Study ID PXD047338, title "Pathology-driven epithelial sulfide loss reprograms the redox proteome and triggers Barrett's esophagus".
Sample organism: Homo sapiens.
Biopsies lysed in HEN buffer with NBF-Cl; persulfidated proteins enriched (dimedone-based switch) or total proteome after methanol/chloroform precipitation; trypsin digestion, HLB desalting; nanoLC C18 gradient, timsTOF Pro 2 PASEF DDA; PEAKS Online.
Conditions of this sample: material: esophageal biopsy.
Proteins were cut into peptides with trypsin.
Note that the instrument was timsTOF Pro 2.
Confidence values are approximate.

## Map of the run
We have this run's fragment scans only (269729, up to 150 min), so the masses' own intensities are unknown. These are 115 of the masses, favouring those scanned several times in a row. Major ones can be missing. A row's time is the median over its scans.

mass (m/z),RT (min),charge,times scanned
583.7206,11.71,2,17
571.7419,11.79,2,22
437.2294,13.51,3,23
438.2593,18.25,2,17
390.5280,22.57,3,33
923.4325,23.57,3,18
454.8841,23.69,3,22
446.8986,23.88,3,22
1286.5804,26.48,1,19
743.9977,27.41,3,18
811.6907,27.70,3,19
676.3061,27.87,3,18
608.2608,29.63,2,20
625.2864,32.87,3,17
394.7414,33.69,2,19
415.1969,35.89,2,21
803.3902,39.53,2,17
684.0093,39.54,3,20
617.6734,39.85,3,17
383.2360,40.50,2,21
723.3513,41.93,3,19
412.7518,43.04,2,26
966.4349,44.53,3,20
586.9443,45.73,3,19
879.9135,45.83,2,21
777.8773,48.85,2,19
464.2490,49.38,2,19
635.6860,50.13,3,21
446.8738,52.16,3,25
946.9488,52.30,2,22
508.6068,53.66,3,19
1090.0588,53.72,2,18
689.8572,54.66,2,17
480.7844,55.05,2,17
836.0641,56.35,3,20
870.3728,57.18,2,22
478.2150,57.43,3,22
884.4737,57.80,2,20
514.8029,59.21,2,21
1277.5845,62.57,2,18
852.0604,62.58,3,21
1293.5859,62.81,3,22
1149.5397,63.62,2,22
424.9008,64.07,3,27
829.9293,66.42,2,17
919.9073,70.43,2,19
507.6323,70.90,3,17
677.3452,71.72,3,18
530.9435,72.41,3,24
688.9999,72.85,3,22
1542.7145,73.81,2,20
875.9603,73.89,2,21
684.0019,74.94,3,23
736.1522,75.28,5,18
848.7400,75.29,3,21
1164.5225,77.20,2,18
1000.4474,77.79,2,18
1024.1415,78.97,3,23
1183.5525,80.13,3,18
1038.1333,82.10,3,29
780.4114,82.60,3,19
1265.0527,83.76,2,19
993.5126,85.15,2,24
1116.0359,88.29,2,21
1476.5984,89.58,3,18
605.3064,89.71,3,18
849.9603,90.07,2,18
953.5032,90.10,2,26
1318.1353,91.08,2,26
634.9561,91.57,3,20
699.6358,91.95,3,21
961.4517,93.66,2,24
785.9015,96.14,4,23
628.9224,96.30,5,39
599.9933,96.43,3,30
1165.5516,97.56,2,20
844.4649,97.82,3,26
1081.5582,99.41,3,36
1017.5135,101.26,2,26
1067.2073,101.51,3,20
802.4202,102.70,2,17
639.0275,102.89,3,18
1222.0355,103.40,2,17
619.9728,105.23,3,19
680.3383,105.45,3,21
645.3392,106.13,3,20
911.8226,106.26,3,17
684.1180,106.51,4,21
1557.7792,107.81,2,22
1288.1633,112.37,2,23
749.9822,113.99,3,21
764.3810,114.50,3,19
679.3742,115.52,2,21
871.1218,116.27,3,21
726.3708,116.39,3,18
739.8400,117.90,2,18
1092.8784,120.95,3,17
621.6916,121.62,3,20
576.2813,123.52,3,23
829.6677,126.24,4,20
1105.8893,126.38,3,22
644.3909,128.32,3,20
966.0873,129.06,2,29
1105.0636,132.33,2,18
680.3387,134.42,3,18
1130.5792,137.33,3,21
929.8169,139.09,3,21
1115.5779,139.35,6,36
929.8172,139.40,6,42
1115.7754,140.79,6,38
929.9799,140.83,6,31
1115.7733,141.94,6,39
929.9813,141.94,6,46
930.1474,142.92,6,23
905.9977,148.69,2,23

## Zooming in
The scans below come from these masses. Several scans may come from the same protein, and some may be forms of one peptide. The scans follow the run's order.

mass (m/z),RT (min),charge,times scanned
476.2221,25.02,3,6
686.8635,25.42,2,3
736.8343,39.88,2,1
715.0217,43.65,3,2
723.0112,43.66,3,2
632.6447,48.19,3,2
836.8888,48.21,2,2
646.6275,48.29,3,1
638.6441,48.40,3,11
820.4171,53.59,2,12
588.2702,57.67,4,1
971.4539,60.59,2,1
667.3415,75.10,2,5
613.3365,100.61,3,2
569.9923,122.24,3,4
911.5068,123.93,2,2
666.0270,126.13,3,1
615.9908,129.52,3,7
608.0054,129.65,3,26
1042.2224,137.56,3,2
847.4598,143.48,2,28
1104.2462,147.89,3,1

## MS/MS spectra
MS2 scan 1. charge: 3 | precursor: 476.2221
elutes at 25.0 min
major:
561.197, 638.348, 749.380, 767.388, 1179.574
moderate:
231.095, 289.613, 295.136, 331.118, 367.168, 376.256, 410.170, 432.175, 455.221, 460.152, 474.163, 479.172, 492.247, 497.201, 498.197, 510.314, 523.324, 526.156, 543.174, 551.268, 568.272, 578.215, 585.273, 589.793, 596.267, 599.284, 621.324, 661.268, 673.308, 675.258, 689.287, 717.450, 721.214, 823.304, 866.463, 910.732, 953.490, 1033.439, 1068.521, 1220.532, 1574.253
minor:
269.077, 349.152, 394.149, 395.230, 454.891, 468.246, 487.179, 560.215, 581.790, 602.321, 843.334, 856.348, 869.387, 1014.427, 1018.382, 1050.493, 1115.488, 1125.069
Labelled peaks: none made
Peptide: no reliable match

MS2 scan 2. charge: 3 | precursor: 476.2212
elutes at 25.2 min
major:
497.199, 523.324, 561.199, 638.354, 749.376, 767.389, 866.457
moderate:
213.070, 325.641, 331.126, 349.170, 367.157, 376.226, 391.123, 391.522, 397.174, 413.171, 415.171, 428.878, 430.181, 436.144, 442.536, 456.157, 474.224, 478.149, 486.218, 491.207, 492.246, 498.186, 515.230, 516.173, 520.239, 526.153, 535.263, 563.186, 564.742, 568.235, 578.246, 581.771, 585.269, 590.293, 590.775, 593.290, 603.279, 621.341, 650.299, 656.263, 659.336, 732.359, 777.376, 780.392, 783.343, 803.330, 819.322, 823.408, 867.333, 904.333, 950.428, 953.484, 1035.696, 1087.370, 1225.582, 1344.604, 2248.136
Labelled peaks: y6+ (767.389), y5+ (638.354), y7+ (866.457), y6-H2O+ (749.376), y4+ (523.324), b5+ (561.199), b5-CH4SO+ (497.199), internal DFKT (492.246), b8+ (904.333), internal QDS (331.126), y8+ (953.484), b4-H2O+ (456.157), b2-H2O+ (213.070), internal EDFK (520.239)
Peptide: T[Dehydrated]M[Oxidation]QDSVEDFKTK (less likely, 35%) / TM[Oxidation]QD[Dehydrated]SVEDFKTK (less likely, 5%) / other (about even, 60%)

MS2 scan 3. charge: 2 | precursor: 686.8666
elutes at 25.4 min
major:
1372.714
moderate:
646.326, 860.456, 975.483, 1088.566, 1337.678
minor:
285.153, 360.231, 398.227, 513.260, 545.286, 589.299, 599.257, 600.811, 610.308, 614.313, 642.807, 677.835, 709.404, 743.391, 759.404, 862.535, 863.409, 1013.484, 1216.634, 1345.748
Labelled peaks: parent+ (1372.714), y10+ (1088.566), y9+ (975.483), y6+ (646.326), y8+ (860.456), y7+ (759.404), b2+ (285.153), b5+ (614.313), y11+ (1216.634), b4+ (513.260), y5+ (589.299), b9+ (1013.484), y3+ (360.231)
Peptide: K[Formyl]QLDTLGNDKGR (more likely than not, 80%) / [Formyl]-KQLDTLGNDKGR (less likely, 10%)

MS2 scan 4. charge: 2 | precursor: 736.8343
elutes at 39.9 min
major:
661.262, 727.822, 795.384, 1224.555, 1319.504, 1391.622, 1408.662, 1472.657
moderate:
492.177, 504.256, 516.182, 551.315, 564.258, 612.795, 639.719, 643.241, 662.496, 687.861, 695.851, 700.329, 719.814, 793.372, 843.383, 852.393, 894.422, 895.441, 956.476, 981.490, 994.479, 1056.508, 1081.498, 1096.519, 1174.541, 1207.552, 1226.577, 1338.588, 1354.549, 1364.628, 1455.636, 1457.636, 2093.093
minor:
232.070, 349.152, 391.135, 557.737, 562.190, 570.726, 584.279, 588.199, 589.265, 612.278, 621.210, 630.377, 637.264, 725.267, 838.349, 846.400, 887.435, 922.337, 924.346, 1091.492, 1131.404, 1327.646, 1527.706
Labelled peaks: parent+ (1472.657), parent-H2O++ (727.822), y10+ (1224.555), y6+ (795.384), b6-NH3+ (661.262), y9+ (1096.519), y8+ (981.490), y10-NH3+ (1207.552), y4+ (551.315), y10++ (612.795), b4+ (492.177), a3+ (349.152), b8+ (922.337), b5-NH3+ (562.190)
Peptide: TM[Oxidation]QDSVEDFK[Formyl]TK (less likely, 25%) / TM[Oxidation]QDSVEDFKTK[Formyl] (less likely, 10%) / other (more likely than not, 65%)

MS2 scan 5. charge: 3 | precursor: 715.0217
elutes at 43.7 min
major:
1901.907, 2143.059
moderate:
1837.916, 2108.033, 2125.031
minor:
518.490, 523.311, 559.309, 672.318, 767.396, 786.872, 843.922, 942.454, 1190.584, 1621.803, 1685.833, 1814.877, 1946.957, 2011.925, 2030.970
Labelled peaks: parent+ (2143.059), y16+ (1901.907), y16-CH4SO+ (1837.916), y14+ (1685.833), y6+ (767.396), y17-H2O+ (2011.925), b10+ (1190.584), y15+ (1814.877), y13++ (786.872), y11++ (672.318), y16-H2O++ (942.454)
Peptide: LQSELKTM[Oxidation]QDSVEDFKTK (highly likely, 90%)

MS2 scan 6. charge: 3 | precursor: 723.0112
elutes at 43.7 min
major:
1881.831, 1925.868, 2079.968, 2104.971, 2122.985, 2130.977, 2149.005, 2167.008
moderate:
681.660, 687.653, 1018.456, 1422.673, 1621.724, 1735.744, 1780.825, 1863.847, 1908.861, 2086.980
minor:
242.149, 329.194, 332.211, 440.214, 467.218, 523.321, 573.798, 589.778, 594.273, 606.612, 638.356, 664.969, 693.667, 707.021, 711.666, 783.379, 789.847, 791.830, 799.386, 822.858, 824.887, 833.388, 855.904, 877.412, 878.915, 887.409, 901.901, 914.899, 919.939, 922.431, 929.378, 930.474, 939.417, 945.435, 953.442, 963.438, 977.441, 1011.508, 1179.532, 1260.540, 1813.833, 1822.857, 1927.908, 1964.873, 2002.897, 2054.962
Labelled peaks: parent+ (2167.008), y16+ (1925.868), y16-NH3+ (1908.861), y17-H2O++ (1018.456), b17-H2O+ (2002.897), y15++ (919.939), y16++ (963.438), y5+ (638.356), y4+ (523.321), b4-H2O+ (440.214), y8+ (977.441), y13-H2O++ (789.847), b14++ (822.858), b2+ (242.149), b8-NH3+ (930.474)
Peptide: LQSELKTM[Oxidation]QDSVEDFKTK, carrying an aluminium ion in place of three protons (+23.958 Da) at an undetermined site (about even, 40%) / other (about even, 60%)

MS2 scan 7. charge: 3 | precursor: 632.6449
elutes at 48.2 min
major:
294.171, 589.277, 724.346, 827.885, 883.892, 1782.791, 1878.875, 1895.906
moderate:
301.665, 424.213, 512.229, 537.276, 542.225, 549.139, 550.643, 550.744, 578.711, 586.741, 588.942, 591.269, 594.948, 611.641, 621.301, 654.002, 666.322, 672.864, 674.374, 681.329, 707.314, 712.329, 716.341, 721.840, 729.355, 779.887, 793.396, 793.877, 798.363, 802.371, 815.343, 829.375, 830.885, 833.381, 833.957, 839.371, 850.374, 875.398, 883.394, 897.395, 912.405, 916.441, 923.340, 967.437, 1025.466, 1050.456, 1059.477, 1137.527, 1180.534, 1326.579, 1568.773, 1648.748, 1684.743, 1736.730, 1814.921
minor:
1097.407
Labelled peaks: y6+ (724.346), y14++ (827.885), y15+ (1782.791), y7+ (839.371), y15-NH3++ (883.394), y8+ (967.437), y11-NH3+ (1326.579), b15++ (875.398), b11-H2O++ (621.301), y6-NH3+ (707.314)
Peptide: LQS[Dehydrated]ELKTM[Oxidation]QDSVEDFK (less likely, 15%) / LQSELKT[Dehydrated]M[Oxidation]QDSVEDFK (less likely, 15%) / LQSE[Dehydrated]LKTM[Oxidation]QDSVEDFK (less likely, 10%) / other (about even, 60%)

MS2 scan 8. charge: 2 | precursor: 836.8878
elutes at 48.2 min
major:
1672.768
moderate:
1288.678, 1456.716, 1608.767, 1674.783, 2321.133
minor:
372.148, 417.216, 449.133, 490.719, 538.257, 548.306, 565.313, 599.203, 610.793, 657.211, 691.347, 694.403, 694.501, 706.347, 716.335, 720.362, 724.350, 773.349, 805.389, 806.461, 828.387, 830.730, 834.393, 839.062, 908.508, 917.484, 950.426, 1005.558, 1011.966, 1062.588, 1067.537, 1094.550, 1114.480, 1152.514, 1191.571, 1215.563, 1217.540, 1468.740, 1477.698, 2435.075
Labelled peaks: y12+ (1456.716), b6+ (706.347), parent-NH3++ (828.387), y6+ (724.350), y8-NH3+ (950.426), y9+ (1114.480), b7+ (834.393), y4+ (538.257)
Peptide: SELKTM[Oxidation]QDSVEDFK (highly likely, 85%) / other (less likely, 15%)

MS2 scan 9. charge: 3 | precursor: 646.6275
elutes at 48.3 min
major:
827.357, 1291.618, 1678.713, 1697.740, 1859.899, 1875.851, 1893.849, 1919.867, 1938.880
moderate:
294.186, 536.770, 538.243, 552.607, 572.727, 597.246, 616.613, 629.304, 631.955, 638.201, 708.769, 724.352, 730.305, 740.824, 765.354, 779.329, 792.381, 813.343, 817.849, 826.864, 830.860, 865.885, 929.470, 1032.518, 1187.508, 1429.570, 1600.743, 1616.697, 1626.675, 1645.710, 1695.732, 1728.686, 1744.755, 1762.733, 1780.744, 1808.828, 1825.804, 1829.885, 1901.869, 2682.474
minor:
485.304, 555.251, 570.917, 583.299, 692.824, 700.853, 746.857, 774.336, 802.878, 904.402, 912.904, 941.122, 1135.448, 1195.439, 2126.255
Labelled peaks: y14-H2O+ (1678.713), y4+ (538.243), b14-H2O+ (1626.675), y6+ (724.352), b8-H2O+ (929.470), y12++ (740.824), y2+ (294.186), b13++ (765.354), y15-NH3++ (904.402), y15++ (912.904)
Peptide: LQSELKTM[Oxidation]QDSVEDFK with an aluminium ion in place of three protons (+23.958 Da); the site is not settled (less likely, 30%) / other (more likely than not, 70%)

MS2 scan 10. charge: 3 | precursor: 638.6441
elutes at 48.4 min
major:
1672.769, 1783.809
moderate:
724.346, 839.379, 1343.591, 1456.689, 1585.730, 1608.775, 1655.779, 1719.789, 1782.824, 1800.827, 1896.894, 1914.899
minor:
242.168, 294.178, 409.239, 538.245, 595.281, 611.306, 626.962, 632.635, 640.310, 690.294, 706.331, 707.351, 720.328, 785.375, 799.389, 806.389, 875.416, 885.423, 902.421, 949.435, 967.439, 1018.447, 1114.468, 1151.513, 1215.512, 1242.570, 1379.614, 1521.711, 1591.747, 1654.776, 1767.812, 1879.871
Against scan 5, the neutral mass is about 229.13 Da lighter. Shifted by that mass: scan 5's y14+ to 1456.689 (y12+ here), y15+ to 1585.730 (y13+ here), y16+ to 1672.769 (y14+ here).
Labelled peaks: y14+ (1672.769), y15-NH3+ (1783.809), y15+ (1800.827), y15-H2O+ (1782.824), y13+ (1585.730), y12+ (1456.689), y14-CH4SO+ (1608.775), y11+ (1343.591), y7+ (839.379), y14-H2O+ 13C (1655.779), y6+ (724.346), y2+ (294.178), y14-H2O+ (1654.776), y10+ (1215.512), parent-H2O+++ (632.635), y8+ (967.439), y8-H2O+ (949.435), y4+ (538.245), b15+ (1767.812), y10-CH4SO+ (1151.513), y6-H2O+ (706.331), y9+ (1114.468), b15-H2O++ (875.416), y12-NH3++ (720.328)
Peptide: LQSELKTM[Oxidation]QDSVEDFK (almost certain, 99%)

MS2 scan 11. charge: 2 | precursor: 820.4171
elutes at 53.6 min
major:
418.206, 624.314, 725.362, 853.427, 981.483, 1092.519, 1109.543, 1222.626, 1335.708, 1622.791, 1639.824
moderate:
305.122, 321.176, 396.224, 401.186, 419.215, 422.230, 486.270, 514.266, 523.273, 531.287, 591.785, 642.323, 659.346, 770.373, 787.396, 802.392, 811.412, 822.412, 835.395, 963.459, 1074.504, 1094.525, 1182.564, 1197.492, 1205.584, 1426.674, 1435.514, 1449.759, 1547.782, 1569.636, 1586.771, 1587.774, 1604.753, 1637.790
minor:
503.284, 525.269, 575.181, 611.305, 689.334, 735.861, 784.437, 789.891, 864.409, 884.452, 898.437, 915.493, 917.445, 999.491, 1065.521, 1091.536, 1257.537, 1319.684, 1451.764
Labelled peaks: parent+ (1639.824), y10+ (1109.543), y9+ (981.483), y11+ (1222.626), y8+ (853.427), y7+ (725.362), y12+ (1335.708), y6+ (624.314), b3+ (418.206), y10-NH3+ (1092.519), b5+ (659.346), b4-NH3+ (514.266), y5+ (523.273), y4+ (422.230), y3+ (321.176), y9-H2O+ (963.459), b3-NH3+ (401.186), b6+ (787.396), b2+ (305.122), b4+ (531.287), b5-NH3+ (642.323), y13+ (1449.759), y11-NH3+ (1205.584), parent-H2O++ (811.412), b6-NH3+ (770.373), b11+ (1319.684), y10-H2O+ (1091.536), b8-NH3+ (999.491), b7-NH3+ (898.437)
Peptide: W[Trp->Kynurenin]NLLQQQTTTTSSK (highly likely, 90%)

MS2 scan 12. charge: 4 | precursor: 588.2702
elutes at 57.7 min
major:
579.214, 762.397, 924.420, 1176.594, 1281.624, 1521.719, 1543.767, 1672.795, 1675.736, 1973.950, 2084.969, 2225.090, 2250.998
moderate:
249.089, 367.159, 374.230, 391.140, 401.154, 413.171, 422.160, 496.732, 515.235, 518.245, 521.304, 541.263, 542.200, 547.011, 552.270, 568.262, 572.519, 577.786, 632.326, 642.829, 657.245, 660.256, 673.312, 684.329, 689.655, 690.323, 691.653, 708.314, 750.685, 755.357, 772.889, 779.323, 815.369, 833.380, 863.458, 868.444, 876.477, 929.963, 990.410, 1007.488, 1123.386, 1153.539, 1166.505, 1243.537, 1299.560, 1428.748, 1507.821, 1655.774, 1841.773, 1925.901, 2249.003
Labelled peaks: y17-NH3+ (2084.969), y13+ (1672.795), b5+ (579.214), y7+ (924.420), y16+ (1973.950), y12+ (1543.767), y5+ (632.326), y11+ (1428.748), y13-NH3+ (1655.774), y18+ (2249.003), b2+ (249.089), b6-H2O+ (660.256), y8-NH3++ (518.245), internal YEE (422.160), y15++ (929.963)
Peptide: TM[Oxidation]QDSVEDFKTKYEEEINK (almost certain, 99%)

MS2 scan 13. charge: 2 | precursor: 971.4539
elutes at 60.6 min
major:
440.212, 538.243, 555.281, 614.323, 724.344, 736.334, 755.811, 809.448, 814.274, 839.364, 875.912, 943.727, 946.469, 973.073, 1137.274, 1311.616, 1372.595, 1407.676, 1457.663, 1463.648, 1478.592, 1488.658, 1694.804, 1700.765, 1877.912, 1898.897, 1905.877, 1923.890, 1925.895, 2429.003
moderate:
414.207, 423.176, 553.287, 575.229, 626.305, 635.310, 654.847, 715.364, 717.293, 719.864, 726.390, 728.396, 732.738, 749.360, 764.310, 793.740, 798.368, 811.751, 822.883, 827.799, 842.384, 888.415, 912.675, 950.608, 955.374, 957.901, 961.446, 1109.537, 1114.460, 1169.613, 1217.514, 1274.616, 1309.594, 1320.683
Labelled peaks: y14+ (1700.765), y7+ (839.364), y4+ (538.243), y6+ (724.344), b4-H2O+ (440.212), y9+ (1114.460), y13-H2O++ (798.368), y14-NH3++ (842.384), b5-H2O+ (553.287)
Peptide: LQSELK[Formyl]TM[Oxidation]QDSVEDFK (about even, 40%) / other (about even, 60%)

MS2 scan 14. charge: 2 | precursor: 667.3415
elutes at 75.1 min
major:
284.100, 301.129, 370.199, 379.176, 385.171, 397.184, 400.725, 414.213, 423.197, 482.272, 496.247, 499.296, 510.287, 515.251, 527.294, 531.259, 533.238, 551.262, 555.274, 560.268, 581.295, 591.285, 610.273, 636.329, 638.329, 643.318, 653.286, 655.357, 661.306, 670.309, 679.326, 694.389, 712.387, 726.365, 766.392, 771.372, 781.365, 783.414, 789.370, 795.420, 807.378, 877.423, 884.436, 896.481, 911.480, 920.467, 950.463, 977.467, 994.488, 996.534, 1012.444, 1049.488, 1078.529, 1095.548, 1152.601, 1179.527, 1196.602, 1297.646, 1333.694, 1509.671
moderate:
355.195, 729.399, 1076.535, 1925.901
Labelled peaks: b3+ (414.213), b10-H2O+ (1196.602), b2+ (301.129), b5+ (655.357), b6+ (783.414), b6-NH3+ (766.392), b4+ (527.294), y7-H2O+ (789.370), b3-NH3+ (397.184), b7+ (911.480), b5-NH3+ (638.329), y5+ (551.262), b9-H2O+ (1095.548), b2-NH3+ (284.100), y6-H2O+ (661.306), y7+ (807.378), y6+ (679.326), y8+ (920.467)
Peptide: WNLLQQQTTTT (almost certain, 99%)

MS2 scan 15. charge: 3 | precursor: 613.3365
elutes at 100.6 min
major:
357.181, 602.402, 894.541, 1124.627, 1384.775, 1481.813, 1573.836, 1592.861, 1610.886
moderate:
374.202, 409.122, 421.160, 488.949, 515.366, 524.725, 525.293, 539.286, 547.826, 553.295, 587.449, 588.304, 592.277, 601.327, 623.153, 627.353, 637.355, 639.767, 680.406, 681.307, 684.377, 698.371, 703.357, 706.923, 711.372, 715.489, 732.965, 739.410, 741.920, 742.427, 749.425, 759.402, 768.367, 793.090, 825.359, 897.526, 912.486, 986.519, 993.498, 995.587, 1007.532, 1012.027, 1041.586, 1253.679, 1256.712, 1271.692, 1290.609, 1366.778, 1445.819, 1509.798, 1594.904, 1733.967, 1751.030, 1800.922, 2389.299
Labelled peaks: none made
Peptide: no peptide assigned

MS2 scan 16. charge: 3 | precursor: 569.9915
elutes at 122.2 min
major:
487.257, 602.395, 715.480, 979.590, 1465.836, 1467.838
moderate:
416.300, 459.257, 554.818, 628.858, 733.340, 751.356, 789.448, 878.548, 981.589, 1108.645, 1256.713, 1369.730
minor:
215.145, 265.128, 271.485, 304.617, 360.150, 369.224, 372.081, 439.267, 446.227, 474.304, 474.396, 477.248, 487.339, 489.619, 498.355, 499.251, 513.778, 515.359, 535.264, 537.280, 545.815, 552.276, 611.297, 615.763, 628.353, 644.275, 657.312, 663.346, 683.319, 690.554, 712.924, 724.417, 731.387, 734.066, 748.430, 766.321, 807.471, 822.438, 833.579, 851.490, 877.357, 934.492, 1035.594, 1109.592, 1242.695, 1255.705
Labelled peaks: y12+ (1465.836), y5+ (602.395), y8+ (979.590), y6+ (715.480), internal EPLF (487.257), y7+ (878.548), y9+ (1108.645), y3+ (416.300), y9++ (554.818), y4+ (515.359), y12-H2O++ (724.417), y10+ (1255.705), y10++ (628.353), y9-H2O++ (545.815)
Peptide: LEPLFETYLSVLRK (almost certain, 99%)

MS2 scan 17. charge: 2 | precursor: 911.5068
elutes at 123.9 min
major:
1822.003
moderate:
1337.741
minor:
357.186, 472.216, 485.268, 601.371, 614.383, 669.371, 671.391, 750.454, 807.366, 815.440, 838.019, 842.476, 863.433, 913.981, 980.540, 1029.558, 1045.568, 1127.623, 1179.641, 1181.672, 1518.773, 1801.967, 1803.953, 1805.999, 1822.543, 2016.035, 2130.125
Labelled peaks: parent+ (1822.003), y11+ (1337.741), b4+ (485.268), y11++ (669.371), b7+ (842.476), y8+ (980.540), y9+ (1127.623), y6+ (750.454), b14-H2O++ (815.440)
Peptide: KNLEPLFETYLSVLR (highly likely, 90%)

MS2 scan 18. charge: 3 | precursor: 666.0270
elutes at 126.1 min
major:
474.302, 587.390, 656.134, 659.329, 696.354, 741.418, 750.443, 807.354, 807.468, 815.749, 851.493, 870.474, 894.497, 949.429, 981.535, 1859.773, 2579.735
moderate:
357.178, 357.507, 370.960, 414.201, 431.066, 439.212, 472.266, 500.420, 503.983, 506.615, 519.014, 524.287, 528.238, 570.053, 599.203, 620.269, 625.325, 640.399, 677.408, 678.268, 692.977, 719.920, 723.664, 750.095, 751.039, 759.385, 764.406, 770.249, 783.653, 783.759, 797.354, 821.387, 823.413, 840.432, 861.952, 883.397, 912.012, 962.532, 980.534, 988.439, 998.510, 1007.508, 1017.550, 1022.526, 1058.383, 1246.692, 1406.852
Against scan 17, the neutral mass is about 174.06 Da heavier. Recurring here: that scan's y6+ and y8+. Moved by the same mass: scan 17's b4+ to 659.329 (b6+ here).
Labelled peaks: y7+ (851.493), b6+ (659.329), y6+ (750.443), y5+ (587.390), b12-H2O++ (696.354), y4+ (474.302), y8-H2O+ (962.532), y8+ (980.534), b9-H2O+ (998.510)
Peptide: SSKNLEPLFETYLSVLR (highly likely, 90%)

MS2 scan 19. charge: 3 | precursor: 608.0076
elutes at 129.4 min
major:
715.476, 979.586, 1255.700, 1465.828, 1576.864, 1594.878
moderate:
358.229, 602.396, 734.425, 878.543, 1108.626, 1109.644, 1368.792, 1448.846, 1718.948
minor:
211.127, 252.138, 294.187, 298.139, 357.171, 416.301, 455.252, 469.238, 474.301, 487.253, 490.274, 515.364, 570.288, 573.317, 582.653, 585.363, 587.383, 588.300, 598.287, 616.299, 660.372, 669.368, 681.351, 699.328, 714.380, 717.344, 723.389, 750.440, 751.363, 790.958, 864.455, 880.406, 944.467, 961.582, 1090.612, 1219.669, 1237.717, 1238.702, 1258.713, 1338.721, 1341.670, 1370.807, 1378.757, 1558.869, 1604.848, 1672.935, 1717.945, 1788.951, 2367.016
Relative to scan 16, the neutral mass is about 114.05 Da heavier. The peaks in common include that scan's y4+, y5+, y6+, y7+, y8+, y9+, y10+ and y12+.
Labelled peaks: y12+ (1465.828), y13+ (1594.878), y10+ (1255.700), y13-H2O+ (1576.864), y8+ (979.586), y6+ (715.476), y5+ (602.396), y9+ (1108.626), y7+ (878.543), y11+ (1368.792), b3+ (357.171), y9-H2O+ (1090.612), internal EPLF (487.253), y3+ (416.301), internal PLFET (588.300), b6+ (714.380), internal PLFETY (751.363), y4+ (515.364), y5-NH3+ (585.363), y8-H2O+ (961.582), b8+ (944.467)
Peptide: NLEPLFETYLSVLRK (almost certain, 99%)

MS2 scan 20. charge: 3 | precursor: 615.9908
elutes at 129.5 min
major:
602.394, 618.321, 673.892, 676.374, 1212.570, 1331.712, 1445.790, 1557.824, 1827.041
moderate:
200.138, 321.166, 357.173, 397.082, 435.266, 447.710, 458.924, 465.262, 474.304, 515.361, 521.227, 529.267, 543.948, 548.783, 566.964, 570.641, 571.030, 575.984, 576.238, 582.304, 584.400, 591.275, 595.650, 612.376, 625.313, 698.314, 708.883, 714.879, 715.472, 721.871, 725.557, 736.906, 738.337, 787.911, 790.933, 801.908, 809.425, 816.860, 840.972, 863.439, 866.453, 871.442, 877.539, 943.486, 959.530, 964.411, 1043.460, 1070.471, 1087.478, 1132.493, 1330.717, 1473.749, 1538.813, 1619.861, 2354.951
Labelled peaks: y5+ (602.394), y11-NH3++ (676.374), b6+ (738.337), y6+ (715.472), y14++ (866.453), y4+ (515.361), b5+ (591.275), a2+ (200.138)
Peptide: NLEPLFETYLSVLRK with an aluminium ion in place of three protons (+23.958 Da); the site is not settled (about even, 40%) / other (about even, 60%)

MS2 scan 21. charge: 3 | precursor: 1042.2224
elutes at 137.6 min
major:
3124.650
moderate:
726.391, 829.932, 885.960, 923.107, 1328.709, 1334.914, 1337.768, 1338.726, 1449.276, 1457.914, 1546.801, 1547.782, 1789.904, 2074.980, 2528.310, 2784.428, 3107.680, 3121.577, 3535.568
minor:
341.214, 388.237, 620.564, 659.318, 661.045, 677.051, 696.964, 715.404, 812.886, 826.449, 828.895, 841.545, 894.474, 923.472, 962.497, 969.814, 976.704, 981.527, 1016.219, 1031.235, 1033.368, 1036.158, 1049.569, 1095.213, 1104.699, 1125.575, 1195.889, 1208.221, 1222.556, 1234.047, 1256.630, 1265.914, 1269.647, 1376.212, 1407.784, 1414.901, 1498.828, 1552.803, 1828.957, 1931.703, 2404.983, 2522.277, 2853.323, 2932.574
Labelled peaks: y22+ (2528.310), y24+ (2784.428), b15++ (829.932), y11+ (1337.768), y25++ (1449.276), y23++ (1328.709), b16-NH3++ (885.960), b22++ (1269.647), b16++ (894.474), b26-H2O+ (2932.574), b3+ (341.214), b7+ (826.449)
Peptide: NLLQQQTTTTSSKNLEPLFETYLSVLR (more likely than not, 75%) / other (less likely, 25%)

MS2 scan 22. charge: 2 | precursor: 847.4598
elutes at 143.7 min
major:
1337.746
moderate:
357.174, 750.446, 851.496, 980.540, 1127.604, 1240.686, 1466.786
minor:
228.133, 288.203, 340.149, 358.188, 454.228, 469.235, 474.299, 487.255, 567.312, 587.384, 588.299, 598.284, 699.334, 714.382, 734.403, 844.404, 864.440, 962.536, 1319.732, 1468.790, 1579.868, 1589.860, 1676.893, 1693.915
Compared with scan 17, the neutral mass is about 128.09 Da lighter. The peaks in common include that scan's y6+, y8+, y9+ and y11+. Moved by the same mass: scan 17's b4+ to 357.174 (b3+ here), b7+ to 714.382 (b6+ here).
Labelled peaks: y11+ (1337.746), y9+ (1127.604), y8+ (980.540), y12+ (1466.786), y7+ (851.496), b3+ (357.174), y6+ (750.446), y10+ (1240.686), y4+ (474.299), b6+ (714.382), y11-H2O+ (1319.732), b2+ (228.133), parent+ (1693.915), y5+ (587.384), b5+ (567.312), internal EPLF (487.255), b3-NH3+ (340.149), b4+ (454.228), internal PLFET (588.299), y8-H2O+ (962.536), y13+ (1579.868), y2+ (288.203)
Peptide: NLEPLFETYLSVLR (almost certain, 99%)

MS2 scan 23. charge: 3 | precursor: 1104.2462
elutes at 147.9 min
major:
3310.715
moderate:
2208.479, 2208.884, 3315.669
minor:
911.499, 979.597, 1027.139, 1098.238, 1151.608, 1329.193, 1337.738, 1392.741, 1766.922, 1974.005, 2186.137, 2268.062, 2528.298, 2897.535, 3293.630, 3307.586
Labelled peaks: parent+ (3310.715), b17+ (1974.005), y22+ (2528.298), y11+ (1337.738), parent-H2O+++ (1098.238), y24++ (1392.741), y25+ (2897.535), y15++ (911.499)
Peptide: WNLLQQQTTTTSSKNLEPLFETYLSVLR (about even, 60%) / other (about even, 40%)

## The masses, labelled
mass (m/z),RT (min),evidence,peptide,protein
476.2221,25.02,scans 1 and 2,T[Dehydrated]M[Oxidation]QDSVEDFKTK (only a guess),"KRT4 (or a close relative), a contaminant, if the peptide is right"
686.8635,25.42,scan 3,K[Formyl]QLDTLGNDKGR (site uncertain),"KRT4 (or a close relative), a contaminant"
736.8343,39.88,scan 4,TM[Oxidation]QDSVEDFK[Formyl]TK (only a guess),"KRT4 (or a close relative), a contaminant, if the peptide is right"
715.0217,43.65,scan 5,LQSELKTM[Oxidation]QDSVEDFKTK,"KRT4 (or a close relative), a contaminant"
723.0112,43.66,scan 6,LQSELKTM[Oxidation]QDSVEDFKTK with an aluminium ion in place of three protons (+23.958 Da); the site is not settled (only a guess),"KRT4 (or a close relative), a contaminant, if the peptide is right"
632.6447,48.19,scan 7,LQS[Dehydrated]ELKTM[Oxidation]QDSVEDFK (only a guess),"KRT4 (or a close relative), a contaminant, if the peptide is right"
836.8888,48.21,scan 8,SELKTM[Oxidation]QDSVEDFK,"KRT4 (or a close relative), a contaminant"
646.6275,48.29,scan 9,"LQSELKTM[Oxidation]QDSVEDFK plus an aluminium ion in place of three protons (+23.958 Da), site not determined (only a guess)","KRT4 (or a close relative), a contaminant, if the peptide is right"
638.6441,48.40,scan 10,LQSELKTM[Oxidation]QDSVEDFK,"KRT4 (or a close relative), a contaminant"
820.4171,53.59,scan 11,W[Trp->Kynurenin]NLLQQQTTTTSSK,"KRT4 (or a close relative), a contaminant"
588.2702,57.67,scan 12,TM[Oxidation]QDSVEDFKTKYEEEINK,"KRT4 (or a close relative), a contaminant"
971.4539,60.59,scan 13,LQSELK[Formyl]TM[Oxidation]QDSVEDFK (only a guess),"KRT4 (or a close relative), a contaminant, if the peptide is right"
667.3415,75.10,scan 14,WNLLQQQTTTT,"KRT4 (or a close relative), a contaminant"
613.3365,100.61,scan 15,unknown,-
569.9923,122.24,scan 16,LEPLFETYLSVLRK,"KRT4 (or a close relative), a contaminant"
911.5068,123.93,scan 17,KNLEPLFETYLSVLR,"KRT4 (or a close relative), a contaminant"
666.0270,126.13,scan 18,SSKNLEPLFETYLSVLR,"KRT4 (or a close relative), a contaminant"
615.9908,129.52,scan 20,NLEPLFETYLSVLRK with an aluminium ion in place of three protons (+23.958 Da); the site is not settled (only a guess),"KRT4 (or a close relative), a contaminant, if the peptide is right"
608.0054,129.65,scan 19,NLEPLFETYLSVLRK,"KRT4 (or a close relative), a contaminant"
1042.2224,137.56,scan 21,NLLQQQTTTTSSKNLEPLFETYLSVLR (uncertain),"KRT4 (or a close relative), a contaminant, if the peptide is right"
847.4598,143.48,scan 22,NLEPLFETYLSVLR,"KRT4 (or a close relative), a contaminant"
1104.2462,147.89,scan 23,WNLLQQQTTTTSSKNLEPLFETYLSVLR (uncertain),"KRT4 (or a close relative), a contaminant, if the peptide is right"

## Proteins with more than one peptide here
- Scans 3, 5, 8, 10, 11, 12, 14, 16, 17, 18, 19 and 22: 12 peptides of Keratin, type II cytoskeletal 4 (KRT4, P19013), a common contaminant. These scans cover residues 169-233 of its 520 residues. Scans 2, 4, 6, 7, 9, 13, 20, 21 and 23 may belong here too.